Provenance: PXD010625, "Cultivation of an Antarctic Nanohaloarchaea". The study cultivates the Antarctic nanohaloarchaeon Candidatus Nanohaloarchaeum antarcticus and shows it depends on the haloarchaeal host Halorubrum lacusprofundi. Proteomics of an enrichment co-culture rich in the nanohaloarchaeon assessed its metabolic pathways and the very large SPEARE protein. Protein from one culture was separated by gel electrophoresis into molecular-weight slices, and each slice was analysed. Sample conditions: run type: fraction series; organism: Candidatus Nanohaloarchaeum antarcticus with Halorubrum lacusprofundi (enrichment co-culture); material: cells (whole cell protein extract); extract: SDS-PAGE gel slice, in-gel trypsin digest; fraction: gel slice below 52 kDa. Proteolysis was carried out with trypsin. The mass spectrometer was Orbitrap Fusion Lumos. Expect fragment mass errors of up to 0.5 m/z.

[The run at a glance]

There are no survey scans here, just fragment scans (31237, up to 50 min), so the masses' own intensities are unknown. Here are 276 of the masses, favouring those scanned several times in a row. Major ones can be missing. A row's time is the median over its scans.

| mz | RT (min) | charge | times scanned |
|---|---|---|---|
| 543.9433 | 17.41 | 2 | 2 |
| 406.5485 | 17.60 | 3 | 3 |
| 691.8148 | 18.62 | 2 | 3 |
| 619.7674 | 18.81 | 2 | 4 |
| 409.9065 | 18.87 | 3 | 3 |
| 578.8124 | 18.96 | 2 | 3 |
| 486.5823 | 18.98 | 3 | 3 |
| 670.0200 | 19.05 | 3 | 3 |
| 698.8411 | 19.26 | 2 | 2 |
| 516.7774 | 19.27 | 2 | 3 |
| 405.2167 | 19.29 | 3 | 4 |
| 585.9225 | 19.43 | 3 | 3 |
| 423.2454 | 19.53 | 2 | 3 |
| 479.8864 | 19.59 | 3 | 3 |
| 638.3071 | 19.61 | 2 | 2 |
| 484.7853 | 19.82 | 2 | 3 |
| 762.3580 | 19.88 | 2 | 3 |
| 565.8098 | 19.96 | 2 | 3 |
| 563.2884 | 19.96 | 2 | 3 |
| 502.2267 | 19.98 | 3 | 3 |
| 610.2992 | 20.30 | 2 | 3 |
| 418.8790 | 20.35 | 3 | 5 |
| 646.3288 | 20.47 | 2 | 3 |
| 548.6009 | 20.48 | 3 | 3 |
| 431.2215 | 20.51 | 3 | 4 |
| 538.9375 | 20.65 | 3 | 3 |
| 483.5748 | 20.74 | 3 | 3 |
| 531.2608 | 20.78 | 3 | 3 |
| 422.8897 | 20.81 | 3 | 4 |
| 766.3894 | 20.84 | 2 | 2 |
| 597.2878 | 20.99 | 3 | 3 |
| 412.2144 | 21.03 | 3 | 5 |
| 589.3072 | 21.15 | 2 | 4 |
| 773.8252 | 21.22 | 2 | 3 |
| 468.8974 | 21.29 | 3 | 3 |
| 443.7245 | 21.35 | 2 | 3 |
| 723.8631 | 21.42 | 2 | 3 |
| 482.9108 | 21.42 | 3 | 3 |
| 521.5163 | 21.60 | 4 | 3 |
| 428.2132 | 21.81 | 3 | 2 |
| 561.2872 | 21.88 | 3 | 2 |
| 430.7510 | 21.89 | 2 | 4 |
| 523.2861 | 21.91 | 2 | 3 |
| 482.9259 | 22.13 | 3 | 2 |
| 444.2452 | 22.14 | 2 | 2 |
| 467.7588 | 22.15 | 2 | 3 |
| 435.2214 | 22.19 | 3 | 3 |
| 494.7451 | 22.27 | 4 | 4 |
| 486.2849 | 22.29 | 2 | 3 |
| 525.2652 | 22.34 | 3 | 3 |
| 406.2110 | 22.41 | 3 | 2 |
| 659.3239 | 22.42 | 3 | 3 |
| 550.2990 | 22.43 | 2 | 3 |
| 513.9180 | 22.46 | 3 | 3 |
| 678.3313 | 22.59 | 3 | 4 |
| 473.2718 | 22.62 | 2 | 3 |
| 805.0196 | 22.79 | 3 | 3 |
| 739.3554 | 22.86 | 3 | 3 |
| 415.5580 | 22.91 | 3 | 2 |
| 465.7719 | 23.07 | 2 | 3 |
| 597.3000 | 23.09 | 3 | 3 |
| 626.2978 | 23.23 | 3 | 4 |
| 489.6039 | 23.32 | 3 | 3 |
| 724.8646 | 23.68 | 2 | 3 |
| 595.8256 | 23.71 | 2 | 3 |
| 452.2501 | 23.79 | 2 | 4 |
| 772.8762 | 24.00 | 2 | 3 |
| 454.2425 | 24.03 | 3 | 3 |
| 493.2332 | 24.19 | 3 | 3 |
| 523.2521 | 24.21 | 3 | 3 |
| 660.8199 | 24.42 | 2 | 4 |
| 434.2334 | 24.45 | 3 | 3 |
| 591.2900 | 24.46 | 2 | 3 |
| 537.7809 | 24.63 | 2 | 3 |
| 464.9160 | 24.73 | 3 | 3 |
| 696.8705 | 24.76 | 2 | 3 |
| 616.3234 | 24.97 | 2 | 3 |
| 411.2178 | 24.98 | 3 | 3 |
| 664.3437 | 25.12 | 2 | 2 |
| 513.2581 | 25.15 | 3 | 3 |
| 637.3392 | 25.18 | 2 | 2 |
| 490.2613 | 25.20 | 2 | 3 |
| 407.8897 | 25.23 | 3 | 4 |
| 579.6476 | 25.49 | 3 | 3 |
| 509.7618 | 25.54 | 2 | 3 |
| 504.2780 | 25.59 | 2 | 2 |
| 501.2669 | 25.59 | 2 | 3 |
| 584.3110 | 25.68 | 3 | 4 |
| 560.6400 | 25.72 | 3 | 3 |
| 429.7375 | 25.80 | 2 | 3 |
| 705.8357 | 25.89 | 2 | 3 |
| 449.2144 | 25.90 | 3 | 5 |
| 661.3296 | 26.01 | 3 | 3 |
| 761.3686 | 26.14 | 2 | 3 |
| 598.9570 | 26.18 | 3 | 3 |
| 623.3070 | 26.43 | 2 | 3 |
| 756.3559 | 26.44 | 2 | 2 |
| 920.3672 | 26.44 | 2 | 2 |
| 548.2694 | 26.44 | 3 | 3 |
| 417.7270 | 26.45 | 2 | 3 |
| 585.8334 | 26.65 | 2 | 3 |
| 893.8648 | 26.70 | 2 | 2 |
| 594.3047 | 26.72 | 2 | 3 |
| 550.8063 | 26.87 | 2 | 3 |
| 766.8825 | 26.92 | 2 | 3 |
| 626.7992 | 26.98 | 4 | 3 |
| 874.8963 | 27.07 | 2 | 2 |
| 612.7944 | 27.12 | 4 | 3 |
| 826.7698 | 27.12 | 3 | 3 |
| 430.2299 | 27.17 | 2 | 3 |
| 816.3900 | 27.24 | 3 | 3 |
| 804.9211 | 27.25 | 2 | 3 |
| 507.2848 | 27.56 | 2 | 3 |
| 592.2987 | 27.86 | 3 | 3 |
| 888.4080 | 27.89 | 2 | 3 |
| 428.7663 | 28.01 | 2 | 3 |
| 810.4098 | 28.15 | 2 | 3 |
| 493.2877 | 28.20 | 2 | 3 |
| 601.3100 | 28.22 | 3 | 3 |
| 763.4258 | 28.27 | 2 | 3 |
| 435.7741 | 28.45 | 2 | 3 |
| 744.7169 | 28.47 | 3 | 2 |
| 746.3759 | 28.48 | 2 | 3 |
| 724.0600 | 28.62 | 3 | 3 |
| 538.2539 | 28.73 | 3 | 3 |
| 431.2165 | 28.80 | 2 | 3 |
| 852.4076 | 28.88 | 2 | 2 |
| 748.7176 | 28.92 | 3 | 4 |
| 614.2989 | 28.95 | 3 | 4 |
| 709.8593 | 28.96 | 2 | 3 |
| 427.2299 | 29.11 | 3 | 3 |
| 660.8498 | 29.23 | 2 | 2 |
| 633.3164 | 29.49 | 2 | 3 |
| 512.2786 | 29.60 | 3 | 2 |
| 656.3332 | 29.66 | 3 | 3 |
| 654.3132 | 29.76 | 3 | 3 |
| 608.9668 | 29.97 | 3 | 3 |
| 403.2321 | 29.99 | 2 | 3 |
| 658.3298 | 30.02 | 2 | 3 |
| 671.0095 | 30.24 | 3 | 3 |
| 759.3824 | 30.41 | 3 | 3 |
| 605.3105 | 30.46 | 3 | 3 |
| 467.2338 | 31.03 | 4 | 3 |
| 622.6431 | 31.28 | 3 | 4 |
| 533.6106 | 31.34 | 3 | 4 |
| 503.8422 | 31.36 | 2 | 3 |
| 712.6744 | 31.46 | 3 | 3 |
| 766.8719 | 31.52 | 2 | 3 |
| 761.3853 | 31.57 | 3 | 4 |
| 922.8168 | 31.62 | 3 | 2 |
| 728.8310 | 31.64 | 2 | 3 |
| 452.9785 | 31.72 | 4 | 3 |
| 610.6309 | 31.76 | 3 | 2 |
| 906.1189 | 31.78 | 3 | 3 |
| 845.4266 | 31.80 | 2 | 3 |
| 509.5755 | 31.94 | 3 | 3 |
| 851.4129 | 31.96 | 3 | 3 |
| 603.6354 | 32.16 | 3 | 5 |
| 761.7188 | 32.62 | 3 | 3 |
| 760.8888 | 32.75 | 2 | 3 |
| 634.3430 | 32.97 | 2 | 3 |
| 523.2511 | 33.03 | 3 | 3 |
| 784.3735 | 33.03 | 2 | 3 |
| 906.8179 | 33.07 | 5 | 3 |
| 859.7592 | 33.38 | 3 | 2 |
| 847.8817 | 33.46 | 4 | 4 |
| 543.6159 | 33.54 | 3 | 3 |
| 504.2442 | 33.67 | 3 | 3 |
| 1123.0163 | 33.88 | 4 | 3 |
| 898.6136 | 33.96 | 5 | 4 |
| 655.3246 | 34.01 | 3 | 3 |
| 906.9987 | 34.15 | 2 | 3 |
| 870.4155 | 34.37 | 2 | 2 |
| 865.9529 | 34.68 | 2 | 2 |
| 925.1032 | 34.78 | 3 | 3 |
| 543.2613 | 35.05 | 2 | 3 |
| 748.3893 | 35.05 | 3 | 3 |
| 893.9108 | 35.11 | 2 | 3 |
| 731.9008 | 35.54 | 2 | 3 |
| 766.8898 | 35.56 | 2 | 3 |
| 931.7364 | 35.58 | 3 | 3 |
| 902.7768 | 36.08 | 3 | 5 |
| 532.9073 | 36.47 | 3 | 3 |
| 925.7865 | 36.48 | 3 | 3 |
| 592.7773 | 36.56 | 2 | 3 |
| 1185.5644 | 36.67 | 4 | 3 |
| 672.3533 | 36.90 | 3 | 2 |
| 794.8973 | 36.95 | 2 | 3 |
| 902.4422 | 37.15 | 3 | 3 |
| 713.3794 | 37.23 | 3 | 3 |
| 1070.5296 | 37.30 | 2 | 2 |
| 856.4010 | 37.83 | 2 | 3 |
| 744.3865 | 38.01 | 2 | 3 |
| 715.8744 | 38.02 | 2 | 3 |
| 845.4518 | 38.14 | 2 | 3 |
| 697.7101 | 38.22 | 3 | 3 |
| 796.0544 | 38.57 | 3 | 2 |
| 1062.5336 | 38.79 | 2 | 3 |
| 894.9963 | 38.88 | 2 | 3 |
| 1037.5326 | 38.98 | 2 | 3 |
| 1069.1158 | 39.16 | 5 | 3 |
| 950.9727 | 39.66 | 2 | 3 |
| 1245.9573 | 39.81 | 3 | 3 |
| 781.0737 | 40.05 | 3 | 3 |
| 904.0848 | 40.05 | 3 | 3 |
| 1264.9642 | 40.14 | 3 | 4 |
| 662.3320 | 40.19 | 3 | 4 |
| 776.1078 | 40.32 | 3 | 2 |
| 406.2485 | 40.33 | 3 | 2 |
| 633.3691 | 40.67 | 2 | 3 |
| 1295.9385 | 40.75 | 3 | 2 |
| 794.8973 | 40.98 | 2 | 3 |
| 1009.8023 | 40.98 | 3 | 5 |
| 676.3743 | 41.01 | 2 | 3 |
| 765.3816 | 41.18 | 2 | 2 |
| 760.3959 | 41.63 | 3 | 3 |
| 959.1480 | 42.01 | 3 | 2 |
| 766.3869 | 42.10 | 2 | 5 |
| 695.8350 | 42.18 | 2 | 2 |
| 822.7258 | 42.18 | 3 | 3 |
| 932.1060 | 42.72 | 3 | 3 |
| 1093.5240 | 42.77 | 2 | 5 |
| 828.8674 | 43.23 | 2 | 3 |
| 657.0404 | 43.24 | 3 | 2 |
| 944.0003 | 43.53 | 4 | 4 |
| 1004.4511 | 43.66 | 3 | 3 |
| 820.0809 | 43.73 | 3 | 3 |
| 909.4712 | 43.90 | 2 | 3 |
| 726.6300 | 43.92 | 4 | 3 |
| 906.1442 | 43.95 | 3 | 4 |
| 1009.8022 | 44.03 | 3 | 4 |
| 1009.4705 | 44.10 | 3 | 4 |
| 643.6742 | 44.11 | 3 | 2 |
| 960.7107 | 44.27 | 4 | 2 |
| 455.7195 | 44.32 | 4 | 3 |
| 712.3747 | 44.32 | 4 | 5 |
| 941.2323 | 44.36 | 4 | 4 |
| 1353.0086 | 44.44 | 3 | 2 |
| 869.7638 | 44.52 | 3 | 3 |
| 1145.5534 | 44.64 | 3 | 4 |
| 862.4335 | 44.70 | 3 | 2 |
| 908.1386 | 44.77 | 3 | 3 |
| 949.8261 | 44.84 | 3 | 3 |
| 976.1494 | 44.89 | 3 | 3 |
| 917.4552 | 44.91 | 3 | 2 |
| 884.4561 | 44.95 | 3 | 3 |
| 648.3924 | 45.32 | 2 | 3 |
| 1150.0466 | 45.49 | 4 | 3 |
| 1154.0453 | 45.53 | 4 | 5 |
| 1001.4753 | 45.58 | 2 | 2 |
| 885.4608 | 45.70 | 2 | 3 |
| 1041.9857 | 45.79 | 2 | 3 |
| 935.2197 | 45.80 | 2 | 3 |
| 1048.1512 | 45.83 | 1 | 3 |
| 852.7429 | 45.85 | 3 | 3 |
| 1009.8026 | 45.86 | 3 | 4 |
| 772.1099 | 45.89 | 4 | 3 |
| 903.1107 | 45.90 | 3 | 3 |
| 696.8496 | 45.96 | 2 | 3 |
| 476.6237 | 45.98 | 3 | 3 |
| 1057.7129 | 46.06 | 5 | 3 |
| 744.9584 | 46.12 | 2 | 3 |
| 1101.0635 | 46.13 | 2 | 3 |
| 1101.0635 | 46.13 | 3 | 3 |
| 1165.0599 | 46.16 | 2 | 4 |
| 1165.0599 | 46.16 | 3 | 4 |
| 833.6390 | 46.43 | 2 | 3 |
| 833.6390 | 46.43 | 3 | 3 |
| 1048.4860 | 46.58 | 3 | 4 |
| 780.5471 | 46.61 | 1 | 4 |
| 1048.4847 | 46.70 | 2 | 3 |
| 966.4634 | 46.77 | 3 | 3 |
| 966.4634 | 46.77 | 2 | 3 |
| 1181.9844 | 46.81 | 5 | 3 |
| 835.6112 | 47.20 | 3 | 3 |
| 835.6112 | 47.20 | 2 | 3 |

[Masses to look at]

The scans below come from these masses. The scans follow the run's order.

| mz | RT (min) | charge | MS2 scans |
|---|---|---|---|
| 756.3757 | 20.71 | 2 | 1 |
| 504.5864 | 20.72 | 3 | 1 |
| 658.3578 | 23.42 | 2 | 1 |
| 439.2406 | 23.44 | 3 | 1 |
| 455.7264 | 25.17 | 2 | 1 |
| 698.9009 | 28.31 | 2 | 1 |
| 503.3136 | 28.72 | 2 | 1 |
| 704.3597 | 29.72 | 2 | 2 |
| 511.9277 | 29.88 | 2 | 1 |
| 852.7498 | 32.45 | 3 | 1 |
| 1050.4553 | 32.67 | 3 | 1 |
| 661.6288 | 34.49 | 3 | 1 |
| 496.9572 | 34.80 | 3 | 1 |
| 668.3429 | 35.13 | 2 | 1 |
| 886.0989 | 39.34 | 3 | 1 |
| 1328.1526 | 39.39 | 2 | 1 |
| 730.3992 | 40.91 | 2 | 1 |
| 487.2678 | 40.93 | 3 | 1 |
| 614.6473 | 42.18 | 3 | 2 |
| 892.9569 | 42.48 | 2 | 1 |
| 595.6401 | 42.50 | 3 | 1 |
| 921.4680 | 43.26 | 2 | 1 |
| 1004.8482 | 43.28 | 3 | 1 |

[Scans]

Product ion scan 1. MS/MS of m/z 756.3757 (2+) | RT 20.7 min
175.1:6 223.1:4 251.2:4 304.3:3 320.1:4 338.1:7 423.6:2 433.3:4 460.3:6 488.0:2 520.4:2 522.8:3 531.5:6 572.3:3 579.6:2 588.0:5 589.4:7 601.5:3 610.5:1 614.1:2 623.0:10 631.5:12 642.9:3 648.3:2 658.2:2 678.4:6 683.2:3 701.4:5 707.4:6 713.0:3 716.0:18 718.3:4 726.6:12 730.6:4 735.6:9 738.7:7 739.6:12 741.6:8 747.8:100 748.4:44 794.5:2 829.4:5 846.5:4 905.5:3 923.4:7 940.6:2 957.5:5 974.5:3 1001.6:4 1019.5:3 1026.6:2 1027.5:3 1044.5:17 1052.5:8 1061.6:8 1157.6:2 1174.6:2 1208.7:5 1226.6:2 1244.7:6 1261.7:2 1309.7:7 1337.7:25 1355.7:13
Possible sequences:
  SYSISQKEERER 0.99
Ion assignments:
- y1, 175.1
- a2, 223.1
- b2, 251.2
- y2, 304.3
- b3-H2O, 320.1
- b3, 338.1
- b4-H2O, 433.3
- y3, 460.3
- b5-H2O, 520.4
- y8(2+), 531.5
- y4-NH3, 572.3
- y9(2+), 588.0
- y4, 589.4
- y10(2+), 631.5
- b6-H2O, 648.3
- y5-NH3, 701.4
- y11(2+), 713.0
- y5, 718.3
- precursor-H2O(2+), 747.8
- y6-NH3, 829.4
- y6, 846.5
- b8-H2O, 905.5
- b8, 923.4
- y7-NH3, 957.5
- y7, 974.5
- y8-NH3, 1044.5
- b9, 1052.5
- y8, 1061.6
- y9-NH3, 1157.6
- b10, 1208.7
- y10-NH3, 1244.7
- y10, 1261.7
- a11, 1309.7
- b11, 1337.7

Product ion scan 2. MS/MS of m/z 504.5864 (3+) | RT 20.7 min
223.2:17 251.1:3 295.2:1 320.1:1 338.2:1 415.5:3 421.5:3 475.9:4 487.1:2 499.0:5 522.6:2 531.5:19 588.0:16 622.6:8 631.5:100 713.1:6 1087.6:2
Same neutral mass as scan 1, at another charge and at about the same time. Recurring here: scan 1's b2, b3, y8(2+), y9(2+), y10(2+) and y11(2+).
Possible sequences:
  SYSISQKEERER 0.90
Ion assignments:
- a2, 223.2
- b2, 251.1
- b3, 338.2
- y10(3+), 421.5
- y11(3+), 475.9
- precursor-H2O(3+), 499.0
- y8(2+), 531.5
- y9(2+), 588.0
- y10-H2O(2+), 622.6
- y10(2+), 631.5
- y11(2+), 713.1

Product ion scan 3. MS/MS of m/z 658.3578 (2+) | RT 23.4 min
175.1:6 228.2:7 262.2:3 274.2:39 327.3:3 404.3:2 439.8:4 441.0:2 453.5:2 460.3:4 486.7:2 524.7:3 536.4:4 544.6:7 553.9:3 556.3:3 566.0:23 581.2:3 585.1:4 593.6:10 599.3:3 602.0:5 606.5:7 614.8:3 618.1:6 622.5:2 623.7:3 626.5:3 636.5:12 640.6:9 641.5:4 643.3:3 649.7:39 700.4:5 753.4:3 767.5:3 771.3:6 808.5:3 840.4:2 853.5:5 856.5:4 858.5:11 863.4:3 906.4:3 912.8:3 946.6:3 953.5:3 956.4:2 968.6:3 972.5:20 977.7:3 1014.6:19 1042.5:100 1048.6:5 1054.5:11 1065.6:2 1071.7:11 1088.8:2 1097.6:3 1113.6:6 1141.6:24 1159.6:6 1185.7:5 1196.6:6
Possible sequences:
  LNVNSATRGEVR 0.99
Ion assignments:
- y1, 175.1
- b2, 228.2
- y2, 274.2
- b3, 327.3
- y4, 460.3
- b6-H2O, 581.2
- precursor-H2O(2+), 649.7
- y7-NH3, 771.3
- b8, 856.5
- y8-NH3, 858.5
- y9-NH3, 972.5
- a10, 1014.6
- b10, 1042.5
- y10-NH3, 1071.7
- a11, 1113.6
- b11, 1141.6
- y11-NH3, 1185.7

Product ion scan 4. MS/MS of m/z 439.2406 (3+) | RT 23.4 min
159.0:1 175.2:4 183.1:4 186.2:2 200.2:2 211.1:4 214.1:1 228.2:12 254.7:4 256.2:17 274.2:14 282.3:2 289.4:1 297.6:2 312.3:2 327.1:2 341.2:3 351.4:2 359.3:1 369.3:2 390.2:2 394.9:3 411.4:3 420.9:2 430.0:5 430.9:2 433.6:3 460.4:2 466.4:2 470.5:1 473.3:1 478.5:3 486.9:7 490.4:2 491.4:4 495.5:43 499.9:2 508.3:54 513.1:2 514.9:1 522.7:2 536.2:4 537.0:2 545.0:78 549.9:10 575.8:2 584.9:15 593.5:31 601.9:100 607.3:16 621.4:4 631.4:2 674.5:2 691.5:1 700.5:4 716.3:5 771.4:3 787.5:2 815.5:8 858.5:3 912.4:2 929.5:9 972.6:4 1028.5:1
Same neutral mass as scan 3, at another charge and at about the same time. Shared peaks include scan 3's b2, y1 and y2.
Possible sequences:
  LNVNSATRGEVR 0.99
Ion assignments:
- y1, 175.2
- b2-NH3, 211.1
- b2, 228.2
- y2-H2O, 256.2
- y2, 274.2
- y7(2+), 394.9
- precursor-H2O(3+), 433.6
- y9(2+), 495.5
- y10(2+), 545.0
- y11(2+), 601.9
- b7, 700.5
- y7-NH3, 771.4
- y8-NH3, 858.5
- y9-NH3, 972.6

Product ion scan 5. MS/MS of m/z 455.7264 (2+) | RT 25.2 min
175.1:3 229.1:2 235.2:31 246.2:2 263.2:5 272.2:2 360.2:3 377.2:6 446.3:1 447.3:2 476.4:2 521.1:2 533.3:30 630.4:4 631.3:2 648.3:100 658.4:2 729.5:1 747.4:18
Possible sequences:
  YVDGVMAR 0.99
Ion assignments:
- y1, 175.1
- a2, 235.2
- y2, 246.2
- b2, 263.2
- y3, 377.2
- y4, 476.4
- y5, 533.3
- y6-H2O, 630.4
- y6, 648.3
- y7, 747.4

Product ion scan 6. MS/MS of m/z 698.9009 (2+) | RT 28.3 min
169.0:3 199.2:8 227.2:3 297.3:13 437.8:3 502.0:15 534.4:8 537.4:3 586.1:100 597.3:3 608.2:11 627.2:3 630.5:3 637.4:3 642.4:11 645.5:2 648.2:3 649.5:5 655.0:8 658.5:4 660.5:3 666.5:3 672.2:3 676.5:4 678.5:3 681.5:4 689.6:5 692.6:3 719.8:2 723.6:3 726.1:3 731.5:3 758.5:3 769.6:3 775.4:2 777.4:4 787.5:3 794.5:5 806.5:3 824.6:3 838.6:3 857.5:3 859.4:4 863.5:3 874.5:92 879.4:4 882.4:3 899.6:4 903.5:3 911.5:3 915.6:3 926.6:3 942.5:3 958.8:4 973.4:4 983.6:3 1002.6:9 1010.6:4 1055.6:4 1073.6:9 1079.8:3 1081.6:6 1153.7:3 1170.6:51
Possible sequences:
  ILPAKPQDYVPR 0.99
Ion assignments:
- a2, 199.2
- b2, 227.2
- y7(2+), 437.8
- y8(2+), 502.0
- y4, 534.4
- y10(2+), 586.1
- y11(2+), 642.4
- b7-NH3, 731.5
- y6, 777.4
- y7-NH3, 857.5
- b8, 863.5
- y7, 874.5
- y8, 1002.6
- y9-H2O, 1055.6
- y9, 1073.6
- y10-NH3, 1153.7
- y10, 1170.6

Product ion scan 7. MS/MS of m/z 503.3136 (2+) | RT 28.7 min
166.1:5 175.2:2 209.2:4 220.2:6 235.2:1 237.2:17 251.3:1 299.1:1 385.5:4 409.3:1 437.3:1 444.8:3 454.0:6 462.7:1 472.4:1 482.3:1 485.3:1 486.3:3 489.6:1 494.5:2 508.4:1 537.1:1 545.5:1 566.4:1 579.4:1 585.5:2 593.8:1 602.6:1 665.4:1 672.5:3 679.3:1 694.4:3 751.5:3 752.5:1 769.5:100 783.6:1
Possible sequences:
  VHPSIIALR 0.99
Ion assignments:
- a2, 209.2
- b2-NH3, 220.2
- b2, 237.2
- y7(2+), 385.5
- y8-H2O(2+), 444.8
- y8(2+), 454.0
- y5, 585.5
- y6, 672.5
- y7-H2O, 751.5
- y7, 769.5

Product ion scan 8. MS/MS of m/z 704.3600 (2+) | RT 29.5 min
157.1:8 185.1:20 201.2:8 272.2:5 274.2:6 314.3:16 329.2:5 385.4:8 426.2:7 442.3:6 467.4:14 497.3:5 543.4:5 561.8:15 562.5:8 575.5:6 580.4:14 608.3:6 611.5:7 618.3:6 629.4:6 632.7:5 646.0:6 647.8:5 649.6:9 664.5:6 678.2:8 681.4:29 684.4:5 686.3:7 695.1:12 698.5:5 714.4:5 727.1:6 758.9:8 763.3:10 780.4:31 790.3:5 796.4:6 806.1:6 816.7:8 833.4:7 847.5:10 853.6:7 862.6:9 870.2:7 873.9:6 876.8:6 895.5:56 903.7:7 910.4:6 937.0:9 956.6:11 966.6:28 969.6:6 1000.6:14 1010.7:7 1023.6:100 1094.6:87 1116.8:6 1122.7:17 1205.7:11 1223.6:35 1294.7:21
Possible sequences:
  LAEAGADVTLYER 0.99
Ion assignments:
- a2 or y1-H2O, 157.1
- b2, 185.1
- b3, 314.3
- b4, 385.4
- b5, 442.3
- y3, 467.4
- y4, 580.4
- y12(2+), 647.8
- y5, 681.4
- y6, 780.4
- y7, 895.5
- y8, 966.6
- y9, 1023.6
- y10, 1094.6
- y11-H2O or a12, 1205.7
- y11, 1223.6
- y12, 1294.7

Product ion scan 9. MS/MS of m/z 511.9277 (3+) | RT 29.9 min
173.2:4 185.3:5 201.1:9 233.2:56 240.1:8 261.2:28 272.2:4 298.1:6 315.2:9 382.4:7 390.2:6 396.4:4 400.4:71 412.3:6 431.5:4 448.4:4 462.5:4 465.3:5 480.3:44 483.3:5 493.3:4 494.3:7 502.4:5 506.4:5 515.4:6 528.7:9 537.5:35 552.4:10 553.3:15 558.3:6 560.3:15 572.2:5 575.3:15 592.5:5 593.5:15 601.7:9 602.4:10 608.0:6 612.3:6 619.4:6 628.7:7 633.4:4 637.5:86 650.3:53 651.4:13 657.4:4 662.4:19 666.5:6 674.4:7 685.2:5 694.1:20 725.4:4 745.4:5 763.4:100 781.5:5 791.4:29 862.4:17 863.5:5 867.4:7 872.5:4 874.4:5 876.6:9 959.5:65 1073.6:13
Possible sequences:
  FLAENPAEFDPRK 0.99
Ion assignments:
- y3(2+), 201.1
- a2, 233.2
- b2, 261.2
- y6(2+), 396.4
- y3, 400.4
- y8(2+), 480.3
- y4, 515.4
- y9(2+), 537.5
- b5-NH3, 558.3
- b5, 575.3
- y10(2+), 601.7
- y11(2+), 637.5
- y5, 662.4
- y12(2+), 694.1
- b7-H2O, 725.4
- y6, 791.4
- y7, 862.4
- y7+i, 863.5
- b8, 872.5
- y8, 959.5
- y9, 1073.6

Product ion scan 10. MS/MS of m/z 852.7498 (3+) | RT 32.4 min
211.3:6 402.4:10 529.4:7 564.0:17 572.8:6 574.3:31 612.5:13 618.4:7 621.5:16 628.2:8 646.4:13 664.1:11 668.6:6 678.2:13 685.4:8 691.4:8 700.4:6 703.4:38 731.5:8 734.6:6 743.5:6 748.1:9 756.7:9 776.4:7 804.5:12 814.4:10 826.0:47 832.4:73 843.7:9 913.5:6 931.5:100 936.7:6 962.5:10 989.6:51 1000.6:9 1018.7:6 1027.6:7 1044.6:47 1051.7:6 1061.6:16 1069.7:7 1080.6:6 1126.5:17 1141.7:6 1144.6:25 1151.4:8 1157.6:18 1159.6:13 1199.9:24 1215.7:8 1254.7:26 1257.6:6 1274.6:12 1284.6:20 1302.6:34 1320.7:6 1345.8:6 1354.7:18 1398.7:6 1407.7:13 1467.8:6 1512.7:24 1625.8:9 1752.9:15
Possible sequences:
  SAPYTFHPEQGSPLIVEEGDQVR 0.99
Ion assignments:
- y3, 402.4
- y5, 574.3
- y11(2+), 628.2
- y6-H2O, 685.4
- y6, 703.4
- b14-H2O(2+), 748.1
- b14(2+), 756.7
- a7, 776.4
- b7 or b15-H2O(2+), 804.5
- y7-H2O, 814.4
- y7, 832.4
- y8-H2O, 913.5
- y8, 931.5
- y17-H2O(2+), 936.7
- y9-NH3, 1027.6
- y9, 1044.6
- y20(2+), 1151.4
- y10, 1157.6
- y21(2+), 1199.9
- b11, 1215.7
- y11, 1254.7
- a12, 1274.6
- b12-H2O, 1284.6
- b12, 1302.6
- y13, 1398.7
- b14, 1512.7
- b15, 1625.8
- y16, 1752.9

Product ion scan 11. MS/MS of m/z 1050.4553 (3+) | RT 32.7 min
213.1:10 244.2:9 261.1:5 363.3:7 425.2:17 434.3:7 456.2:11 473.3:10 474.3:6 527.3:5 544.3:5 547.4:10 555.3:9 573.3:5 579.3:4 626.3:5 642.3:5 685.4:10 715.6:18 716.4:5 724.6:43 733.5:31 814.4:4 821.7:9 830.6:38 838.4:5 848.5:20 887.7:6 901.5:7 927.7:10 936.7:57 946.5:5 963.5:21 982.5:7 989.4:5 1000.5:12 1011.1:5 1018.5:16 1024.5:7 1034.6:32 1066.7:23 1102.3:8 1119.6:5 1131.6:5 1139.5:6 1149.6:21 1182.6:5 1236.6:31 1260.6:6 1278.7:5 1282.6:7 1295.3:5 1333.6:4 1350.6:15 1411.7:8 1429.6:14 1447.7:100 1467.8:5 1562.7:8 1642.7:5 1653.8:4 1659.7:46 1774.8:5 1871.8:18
Possible sequences:
  GWETVSATDAPYPDPDPNSDADDGELASTR 0.99
Ion assignments:
- b2, 244.2
- y3, 363.3
- y4, 434.3
- b4-H2O, 456.2
- y5, 547.4
- b5-H2O, 555.3
- b5, 573.3
- b6-H2O, 642.3
- y7-H2O or y14-H2O(2+), 715.6
- y14(2+), 724.6
- y7, 733.5
- b8-H2O, 814.4
- y16(2+), 830.6
- y8, 848.5
- y18-H2O(2+), 927.7
- y18(2+), 936.7
- y9-NH3, 946.5
- y9, 963.5
- b10-H2O, 1000.5
- b10, 1018.5
- y10, 1034.6
- y20(2+), 1066.7
- y21(2+), 1102.3
- y11-H2O, 1131.6
- y11, 1149.6
- y12, 1236.6
- b12-H2O, 1260.6
- b12, 1278.7
- y13-NH3, 1333.6
- y13, 1350.6
- y14-H2O, 1429.6
- y14, 1447.7
- y15, 1562.7
- y16-NH3, 1642.7
- y16, 1659.7
- y17, 1774.8
- y18, 1871.8

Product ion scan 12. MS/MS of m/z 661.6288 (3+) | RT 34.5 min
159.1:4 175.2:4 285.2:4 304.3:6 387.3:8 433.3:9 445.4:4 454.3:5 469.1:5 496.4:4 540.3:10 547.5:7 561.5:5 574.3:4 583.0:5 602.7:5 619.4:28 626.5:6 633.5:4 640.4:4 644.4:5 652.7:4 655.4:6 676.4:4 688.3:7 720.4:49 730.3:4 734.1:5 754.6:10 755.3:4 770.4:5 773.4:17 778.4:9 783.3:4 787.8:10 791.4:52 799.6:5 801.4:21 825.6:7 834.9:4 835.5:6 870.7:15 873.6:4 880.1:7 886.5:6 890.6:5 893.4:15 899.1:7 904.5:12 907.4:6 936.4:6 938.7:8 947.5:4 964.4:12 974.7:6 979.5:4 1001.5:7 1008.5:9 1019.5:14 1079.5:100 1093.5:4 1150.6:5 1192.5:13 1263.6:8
Possible sequences:
  ADDDRDLYDIATWEER 0.99
Ion assignments:
- y1, 175.2
- y2, 304.3
- y3, 433.3
- b9(2+), 540.3
- y4, 619.4
- b6, 688.3
- y5, 720.4
- y6-H2O or a7, 773.4
- b7-H2O, 783.3
- y6, 791.4
- b7, 801.4
- y7-H2O, 886.5
- y14(2+), 899.1
- y7, 904.5
- b8, 964.4
- y8-H2O, 1001.5
- y8, 1019.5
- b9, 1079.5
- b10, 1192.5
- b11, 1263.6

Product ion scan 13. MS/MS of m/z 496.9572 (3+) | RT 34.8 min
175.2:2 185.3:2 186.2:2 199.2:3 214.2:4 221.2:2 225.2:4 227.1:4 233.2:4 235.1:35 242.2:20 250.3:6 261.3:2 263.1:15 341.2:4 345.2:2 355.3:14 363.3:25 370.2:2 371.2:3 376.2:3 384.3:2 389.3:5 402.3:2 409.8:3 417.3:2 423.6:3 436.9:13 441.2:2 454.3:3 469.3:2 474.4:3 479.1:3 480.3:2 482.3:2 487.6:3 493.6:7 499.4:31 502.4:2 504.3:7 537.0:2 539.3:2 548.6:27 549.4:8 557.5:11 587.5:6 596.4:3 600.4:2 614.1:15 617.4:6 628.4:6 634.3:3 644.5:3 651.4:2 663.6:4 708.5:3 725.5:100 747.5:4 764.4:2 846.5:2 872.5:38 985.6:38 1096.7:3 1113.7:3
Possible sequences:
  YVIQLFPEPVKR 0.99
Ion assignments:
- y1, 175.2
- a2, 235.1
- y4(2+), 250.3
- b2, 263.1
- y6(2+), 363.3
- b3, 376.2
- y3, 402.3
- y7(2+), 436.9
- y4-NH3, 482.3
- y8(2+), 493.6
- y4, 499.4
- b4, 504.3
- y9-H2O(2+), 548.6
- y9(2+), 557.5
- b5-NH3, 600.4
- y10(2+), 614.1
- b5, 617.4
- y5, 628.4
- y11(2+), 663.6
- y6-NH3, 708.5
- y6, 725.5
- b6, 764.4
- y7, 872.5
- y8, 985.6
- y9, 1113.7

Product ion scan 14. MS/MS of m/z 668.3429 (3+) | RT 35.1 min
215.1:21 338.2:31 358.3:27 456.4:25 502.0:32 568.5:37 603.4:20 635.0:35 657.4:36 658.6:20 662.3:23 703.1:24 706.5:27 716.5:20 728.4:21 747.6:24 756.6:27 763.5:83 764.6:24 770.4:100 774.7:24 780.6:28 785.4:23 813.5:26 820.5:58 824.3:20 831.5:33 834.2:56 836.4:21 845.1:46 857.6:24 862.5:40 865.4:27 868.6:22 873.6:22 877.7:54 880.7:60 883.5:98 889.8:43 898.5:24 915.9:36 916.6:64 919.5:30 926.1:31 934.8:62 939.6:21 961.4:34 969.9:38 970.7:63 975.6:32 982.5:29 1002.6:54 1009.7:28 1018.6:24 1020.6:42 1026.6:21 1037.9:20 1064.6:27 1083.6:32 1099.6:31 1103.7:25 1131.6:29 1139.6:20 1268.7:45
Possible sequences:
  GASKIEAYVTVLTTDDYR with an M+1 precursor 0.90
Ion assignments:
- y2, 338.2
- b10-H2O(2+), 502.0
- b7, 657.4
- b7+i, 658.6
- precursor-H2O(3+), 662.3
- y6, 770.4
- b8, 820.5
- y7-H2O, 865.4
- y7, 883.5
- b9, 919.5
- y8, 982.5
- b10, 1020.6
- y9, 1083.6

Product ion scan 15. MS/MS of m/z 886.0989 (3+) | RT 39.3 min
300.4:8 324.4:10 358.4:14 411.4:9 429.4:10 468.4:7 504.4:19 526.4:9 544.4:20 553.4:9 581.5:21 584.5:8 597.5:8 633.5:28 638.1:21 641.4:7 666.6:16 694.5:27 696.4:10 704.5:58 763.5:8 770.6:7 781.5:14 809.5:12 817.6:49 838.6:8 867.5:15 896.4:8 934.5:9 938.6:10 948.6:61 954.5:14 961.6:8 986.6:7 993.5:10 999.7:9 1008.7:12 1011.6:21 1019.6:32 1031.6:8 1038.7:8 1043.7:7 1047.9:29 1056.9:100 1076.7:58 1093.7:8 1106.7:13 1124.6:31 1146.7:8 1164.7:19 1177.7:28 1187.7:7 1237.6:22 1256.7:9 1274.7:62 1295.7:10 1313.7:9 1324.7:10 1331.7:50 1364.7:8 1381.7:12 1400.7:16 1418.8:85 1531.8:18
Possible sequences:
  ADIEDPPESGLISGPTGAMLAESLER with an M+1 precursor 0.99
Ion assignments:
- b3, 300.4
- b4, 429.4
- y4, 504.4
- b5, 544.4
- y5, 633.5
- y12(2+), 638.1
- b6, 641.4
- y13(2+), 666.6
- y6, 704.5
- b16-H2O(2+), 781.5
- y7, 817.6
- b8, 867.5
- y8, 948.6
- b9, 954.5
- b10-H2O, 993.5
- b10, 1011.6
- y9, 1019.6
- y21-H2O(2+), 1047.9
- y21(2+), 1056.9
- y10, 1076.7
- b11-H2O, 1106.7
- b11, 1124.6
- y11, 1177.7
- b12, 1237.6
- y12-H2O, 1256.7
- y12, 1274.7
- y13-H2O, 1313.7
- b13, 1324.7
- y13, 1331.7
- b14, 1381.7
- y14, 1418.8
- y15, 1531.8

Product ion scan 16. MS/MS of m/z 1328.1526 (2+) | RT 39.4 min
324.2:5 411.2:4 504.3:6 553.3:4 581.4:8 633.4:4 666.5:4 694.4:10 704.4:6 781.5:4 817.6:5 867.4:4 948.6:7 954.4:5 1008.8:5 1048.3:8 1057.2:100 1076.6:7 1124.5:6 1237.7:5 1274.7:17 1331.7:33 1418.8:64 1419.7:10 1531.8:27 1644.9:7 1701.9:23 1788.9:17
Possible sequences:
  ADIEDPPESGLISGPTGAMLAESLER 0.90
Ion assignments:
- b4-H2O, 411.2
- y4, 504.3
- y5, 633.4
- y13(2+), 666.5
- y6, 704.4
- y7, 817.6
- b8, 867.4
- y8, 948.6
- b9, 954.4
- y10, 1076.6
- b11, 1124.5
- b12, 1237.7
- y12, 1274.7
- y13, 1331.7
- y14, 1418.8
- y14+i, 1419.7
- y15, 1531.8
- y16, 1644.9
- y17, 1701.9
- y18, 1788.9

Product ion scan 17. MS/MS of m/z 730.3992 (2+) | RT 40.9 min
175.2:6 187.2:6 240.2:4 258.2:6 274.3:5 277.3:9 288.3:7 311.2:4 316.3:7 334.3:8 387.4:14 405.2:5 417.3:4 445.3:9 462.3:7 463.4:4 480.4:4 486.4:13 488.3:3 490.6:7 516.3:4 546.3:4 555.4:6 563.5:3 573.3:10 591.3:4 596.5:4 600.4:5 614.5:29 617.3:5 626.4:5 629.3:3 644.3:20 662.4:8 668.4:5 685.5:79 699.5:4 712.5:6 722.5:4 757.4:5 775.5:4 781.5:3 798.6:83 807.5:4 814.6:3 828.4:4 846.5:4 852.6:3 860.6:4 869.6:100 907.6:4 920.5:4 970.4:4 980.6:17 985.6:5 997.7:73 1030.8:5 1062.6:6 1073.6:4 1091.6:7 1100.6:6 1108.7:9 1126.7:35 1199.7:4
Possible sequences:
  EGFEQALAQVLVR 0.99
Ion assignments:
- y1, 175.2
- b2, 187.2
- y2, 274.3
- b3-H2O, 316.3
- b3, 334.3
- y3, 387.4
- b4-H2O, 445.3
- y4, 486.4
- b5-H2O, 573.3
- b5, 591.3
- y5-H2O, 596.5
- y5, 614.5
- b6-H2O, 644.3
- b6, 662.4
- y6-NH3, 668.4
- y6, 685.5
- b7-H2O, 757.4
- b7, 775.5
- y7-NH3, 781.5
- y7, 798.6
- b8-H2O, 828.4
- b8, 846.5
- y8-NH3, 852.6
- y8, 869.6
- y9-NH3, 980.6
- y9, 997.7
- b10, 1073.6
- y10-H2O, 1108.7
- y10, 1126.7

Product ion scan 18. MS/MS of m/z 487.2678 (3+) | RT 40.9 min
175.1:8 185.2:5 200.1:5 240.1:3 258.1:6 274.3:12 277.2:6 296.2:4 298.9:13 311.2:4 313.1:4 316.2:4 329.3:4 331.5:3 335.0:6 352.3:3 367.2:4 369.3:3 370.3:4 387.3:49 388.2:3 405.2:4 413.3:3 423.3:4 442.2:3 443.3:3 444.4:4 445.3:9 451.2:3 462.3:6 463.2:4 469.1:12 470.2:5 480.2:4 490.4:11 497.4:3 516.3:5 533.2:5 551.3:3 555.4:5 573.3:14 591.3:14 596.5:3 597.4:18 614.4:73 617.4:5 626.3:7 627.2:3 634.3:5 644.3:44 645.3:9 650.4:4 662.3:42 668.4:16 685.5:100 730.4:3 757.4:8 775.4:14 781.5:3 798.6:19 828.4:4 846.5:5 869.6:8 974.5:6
Same neutral mass as scan 17, in a different charge state and at about the same time. The peaks in common include scan 17's b8, y1, y2, y3, y5, y6, y7 and y8.
Possible sequences:
  EGFEQALAQVLVR 0.99
Ion assignments:
- y1, 175.1
- y2, 274.3
- b3-H2O, 316.2
- y3-H2O, 369.3
- y3-NH3, 370.3
- y3, 387.3
- b4-H2O, 445.3
- b5-H2O, 573.3
- b5, 591.3
- y5-NH3, 597.4
- y5, 614.4
- b6-H2O, 644.3
- b6-H2O+i, 645.3
- b6, 662.3
- y6-NH3, 668.4
- y6, 685.5
- b7-H2O, 757.4
- b7, 775.4
- y7, 798.6
- b8-H2O, 828.4
- b8, 846.5
- y8, 869.6
- b9, 974.5

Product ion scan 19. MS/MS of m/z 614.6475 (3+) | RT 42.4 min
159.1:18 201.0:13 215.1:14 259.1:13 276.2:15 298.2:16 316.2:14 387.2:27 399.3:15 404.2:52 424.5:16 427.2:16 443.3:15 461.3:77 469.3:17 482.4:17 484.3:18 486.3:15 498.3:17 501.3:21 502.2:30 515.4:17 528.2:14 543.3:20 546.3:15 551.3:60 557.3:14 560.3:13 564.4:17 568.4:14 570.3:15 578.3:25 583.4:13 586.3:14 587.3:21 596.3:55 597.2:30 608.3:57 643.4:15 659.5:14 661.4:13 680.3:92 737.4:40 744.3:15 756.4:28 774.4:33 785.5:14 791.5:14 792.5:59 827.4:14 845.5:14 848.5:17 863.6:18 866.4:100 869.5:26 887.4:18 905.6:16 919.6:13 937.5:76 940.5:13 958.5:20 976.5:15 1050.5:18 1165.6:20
Possible sequences:
  LTTTFLDIAE(cam)EFGATR 0.35
  LTTTFLDIAEE(cam)FGATR 0.30
The peaks do not settle the modification site.
Ion assignments, taking the likeliest candidate:
- b2, 215.1
- y2, 276.2
- b3, 316.2
- y4-NH3, 387.2
- b4-H2O, 399.3
- y4, 404.2
- y8(2+), 469.3
- b5-H2O, 546.3
- y5, 551.3
- b5, 564.4
- y10(2+), 583.4
- b6-H2O, 659.5
- y6, 680.3
- b7, 792.5
- y7, 866.4
- b8, 905.6
- y8, 937.5
- b9, 976.5
- y9, 1050.5
- y10, 1165.6

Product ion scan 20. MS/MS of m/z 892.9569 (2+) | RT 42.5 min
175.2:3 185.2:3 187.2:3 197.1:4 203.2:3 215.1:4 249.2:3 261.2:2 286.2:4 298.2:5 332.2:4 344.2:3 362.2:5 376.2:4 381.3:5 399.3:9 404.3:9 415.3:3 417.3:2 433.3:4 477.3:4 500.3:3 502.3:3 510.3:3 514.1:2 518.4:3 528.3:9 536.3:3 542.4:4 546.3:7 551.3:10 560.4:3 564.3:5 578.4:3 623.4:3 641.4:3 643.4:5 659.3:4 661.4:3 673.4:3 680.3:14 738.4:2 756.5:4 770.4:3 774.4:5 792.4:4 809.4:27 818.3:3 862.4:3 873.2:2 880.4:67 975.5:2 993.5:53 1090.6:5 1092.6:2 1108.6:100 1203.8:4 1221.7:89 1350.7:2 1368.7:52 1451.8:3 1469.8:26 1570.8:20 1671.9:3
Possible sequences:
  LTTTFLDIAEEFGATR 0.99
Ion assignments:
- y1, 175.2
- a2, 187.2
- b2-H2O, 197.1
- b2, 215.1
- b3-H2O, 298.2
- b4-H2O, 399.3
- y4, 404.3
- b4, 417.3
- a5, 536.3
- b5-H2O, 546.3
- y5, 551.3
- b5, 564.3
- b6-H2O, 659.3
- y6, 680.3
- b7-H2O, 774.4
- y7, 809.4
- y8-H2O, 862.4
- y8, 880.4
- y9-H2O, 975.5
- y9, 993.5
- y10-H2O, 1090.6
- y10, 1108.6
- y11-H2O, 1203.8
- y11, 1221.7
- y12-H2O, 1350.7
- y12, 1368.7
- y13-H2O, 1451.8
- y13, 1469.8
- y14, 1570.8
- y15, 1671.9

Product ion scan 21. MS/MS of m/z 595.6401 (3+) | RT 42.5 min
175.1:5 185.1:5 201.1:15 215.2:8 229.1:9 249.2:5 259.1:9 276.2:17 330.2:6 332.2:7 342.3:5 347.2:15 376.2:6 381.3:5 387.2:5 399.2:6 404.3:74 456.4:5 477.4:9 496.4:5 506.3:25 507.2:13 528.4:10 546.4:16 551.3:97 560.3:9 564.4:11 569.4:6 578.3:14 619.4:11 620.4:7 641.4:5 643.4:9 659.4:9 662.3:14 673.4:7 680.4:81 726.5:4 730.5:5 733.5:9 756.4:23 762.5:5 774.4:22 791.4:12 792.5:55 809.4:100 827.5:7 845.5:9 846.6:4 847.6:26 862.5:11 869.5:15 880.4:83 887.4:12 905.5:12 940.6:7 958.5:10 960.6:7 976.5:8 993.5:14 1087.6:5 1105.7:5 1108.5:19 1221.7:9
The same neutral mass as scan 20, in a different charge state and at about the same time. Recurring here: scan 20's y4, y5, y6, y7, y8, y9, y10 and y11.
Possible sequences:
  LTTTFLDIAEEFGATR 0.99
Ion assignments:
- y1, 175.1
- b2, 215.2
- y2-NH3, 259.1
- y2, 276.2
- y3-NH3, 330.2
- y3, 347.2
- y4-NH3, 387.2
- b4-H2O, 399.2
- y4, 404.3
- y5, 551.3
- b5, 564.4
- b6-H2O, 659.4
- y6-H2O, 662.3
- y6, 680.4
- y13-H2O(2+), 726.5
- b7-H2O, 774.4
- y7-H2O, 791.4
- b7, 792.5
- y7, 809.4
- y15-H2O(2+), 827.5
- y8-H2O, 862.5
- y8, 880.4
- b8, 905.5
- b9-H2O, 958.5
- y9, 993.5
- b10-H2O, 1087.6
- b10, 1105.7
- y10, 1108.5
- y11, 1221.7

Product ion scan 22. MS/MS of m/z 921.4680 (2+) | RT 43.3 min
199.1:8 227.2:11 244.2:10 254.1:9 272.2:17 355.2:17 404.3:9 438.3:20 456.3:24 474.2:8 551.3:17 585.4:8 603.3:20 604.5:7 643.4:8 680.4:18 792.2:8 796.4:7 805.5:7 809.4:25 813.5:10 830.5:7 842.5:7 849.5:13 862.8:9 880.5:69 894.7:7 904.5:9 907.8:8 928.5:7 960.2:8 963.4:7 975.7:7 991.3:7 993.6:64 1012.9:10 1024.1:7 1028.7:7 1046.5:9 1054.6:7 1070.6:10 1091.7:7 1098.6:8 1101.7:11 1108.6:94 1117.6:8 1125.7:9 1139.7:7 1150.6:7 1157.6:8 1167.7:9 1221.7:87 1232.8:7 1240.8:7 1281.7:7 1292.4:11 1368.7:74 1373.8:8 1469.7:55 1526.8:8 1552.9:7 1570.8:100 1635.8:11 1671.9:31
Relative to scan 20, this peptide measures about 57.02 Da heavier. Shared peaks include scan 20's y8, y9, y10, y11, y12, y13, y14 and y15. Shifted by that mass: that scan's b2 to 272.2, b4 to 474.2.
Possible sequences:
  (cam)-LTTTFLDIAEEFGATR 0.80
Ion assignments:
- a2, 244.2
- b2-H2O, 254.1
- b2, 272.2
- b3-H2O, 355.2
- y4, 404.3
- b4-H2O, 456.3
- b4, 474.2
- y5, 551.3
- b5-H2O, 603.3
- y6, 680.4
- y7, 809.4
- b7, 849.5
- y8, 880.5
- y9, 993.6
- y10-NH3, 1091.7
- y10, 1108.6
- y11, 1221.7
- y12, 1368.7
- y13, 1469.7
- y14-H2O, 1552.9
- y14, 1570.8
- y15, 1671.9

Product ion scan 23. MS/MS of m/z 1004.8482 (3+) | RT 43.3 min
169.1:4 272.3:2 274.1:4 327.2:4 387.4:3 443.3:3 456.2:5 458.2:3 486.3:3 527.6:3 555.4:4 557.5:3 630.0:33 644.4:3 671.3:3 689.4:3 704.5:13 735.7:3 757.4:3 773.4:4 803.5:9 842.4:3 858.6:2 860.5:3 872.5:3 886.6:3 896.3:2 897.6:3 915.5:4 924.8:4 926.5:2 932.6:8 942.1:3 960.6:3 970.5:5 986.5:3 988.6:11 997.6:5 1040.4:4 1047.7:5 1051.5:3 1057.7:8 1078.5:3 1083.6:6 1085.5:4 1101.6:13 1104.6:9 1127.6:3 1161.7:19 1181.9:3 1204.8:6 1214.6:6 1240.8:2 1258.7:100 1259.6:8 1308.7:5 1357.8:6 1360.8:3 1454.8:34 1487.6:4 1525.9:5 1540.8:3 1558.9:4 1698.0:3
Possible sequences:
  WLADETGSGAILTGDAPVPGGDEVFALVVR 0.99
Ion assignments:
- a2, 272.3
- y2, 274.1
- y5, 557.5
- y12(2+), 630.0
- y6, 704.5
- b7, 773.4
- y7, 803.5
- b8-H2O, 842.4
- b8, 860.5
- y8-NH3, 915.5
- b19(2+), 926.5
- y8, 932.6
- b10-H2O, 970.5
- b10, 988.6
- y9, 1047.7
- b11-H2O, 1083.6
- b11, 1101.6
- y10, 1104.6
- y11, 1161.7
- b12, 1214.6
- y12, 1258.7
- y12+i, 1259.6
- y13, 1357.8
- y14, 1454.8
- b15, 1487.6
- y15, 1525.9
- b16-H2O, 1540.8
- b16, 1558.9
- y17, 1698.0

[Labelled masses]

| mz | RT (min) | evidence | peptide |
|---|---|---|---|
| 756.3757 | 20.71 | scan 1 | SYSISQKEERER |
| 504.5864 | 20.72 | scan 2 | SYSISQKEERER |
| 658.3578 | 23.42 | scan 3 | LNVNSATRGEVR |
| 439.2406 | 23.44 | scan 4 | LNVNSATRGEVR |
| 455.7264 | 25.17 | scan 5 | YVDGVMAR |
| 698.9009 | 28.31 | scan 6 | ILPAKPQDYVPR |
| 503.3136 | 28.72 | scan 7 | VHPSIIALR |
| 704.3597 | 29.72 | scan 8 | LAEAGADVTLYER |
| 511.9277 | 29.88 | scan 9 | FLAENPAEFDPRK |
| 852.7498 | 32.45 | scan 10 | SAPYTFHPEQGSPLIVEEGDQVR |
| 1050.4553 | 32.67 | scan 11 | GWETVSATDAPYPDPDPNSDADDGELASTR |
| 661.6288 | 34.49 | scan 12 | ADDDRDLYDIATWEER |
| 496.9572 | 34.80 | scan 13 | YVIQLFPEPVKR |
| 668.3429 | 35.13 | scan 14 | GASKIEAYVTVLTTDDYR with an M+1 precursor |
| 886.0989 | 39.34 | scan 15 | ADIEDPPESGLISGPTGAMLAESLER with an M+1 precursor |
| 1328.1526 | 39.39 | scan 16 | ADIEDPPESGLISGPTGAMLAESLER |
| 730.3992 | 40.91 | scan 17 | EGFEQALAQVLVR |
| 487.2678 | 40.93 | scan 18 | EGFEQALAQVLVR |
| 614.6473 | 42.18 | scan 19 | LTTTFLDIAE(cam)EFGATR (only a guess) |
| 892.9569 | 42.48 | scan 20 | LTTTFLDIAEEFGATR |
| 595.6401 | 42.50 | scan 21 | LTTTFLDIAEEFGATR |
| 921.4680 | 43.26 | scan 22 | (cam)-LTTTFLDIAEEFGATR (uncertain) |
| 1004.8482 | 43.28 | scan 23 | WLADETGSGAILTGDAPVPGGDEVFALVVR |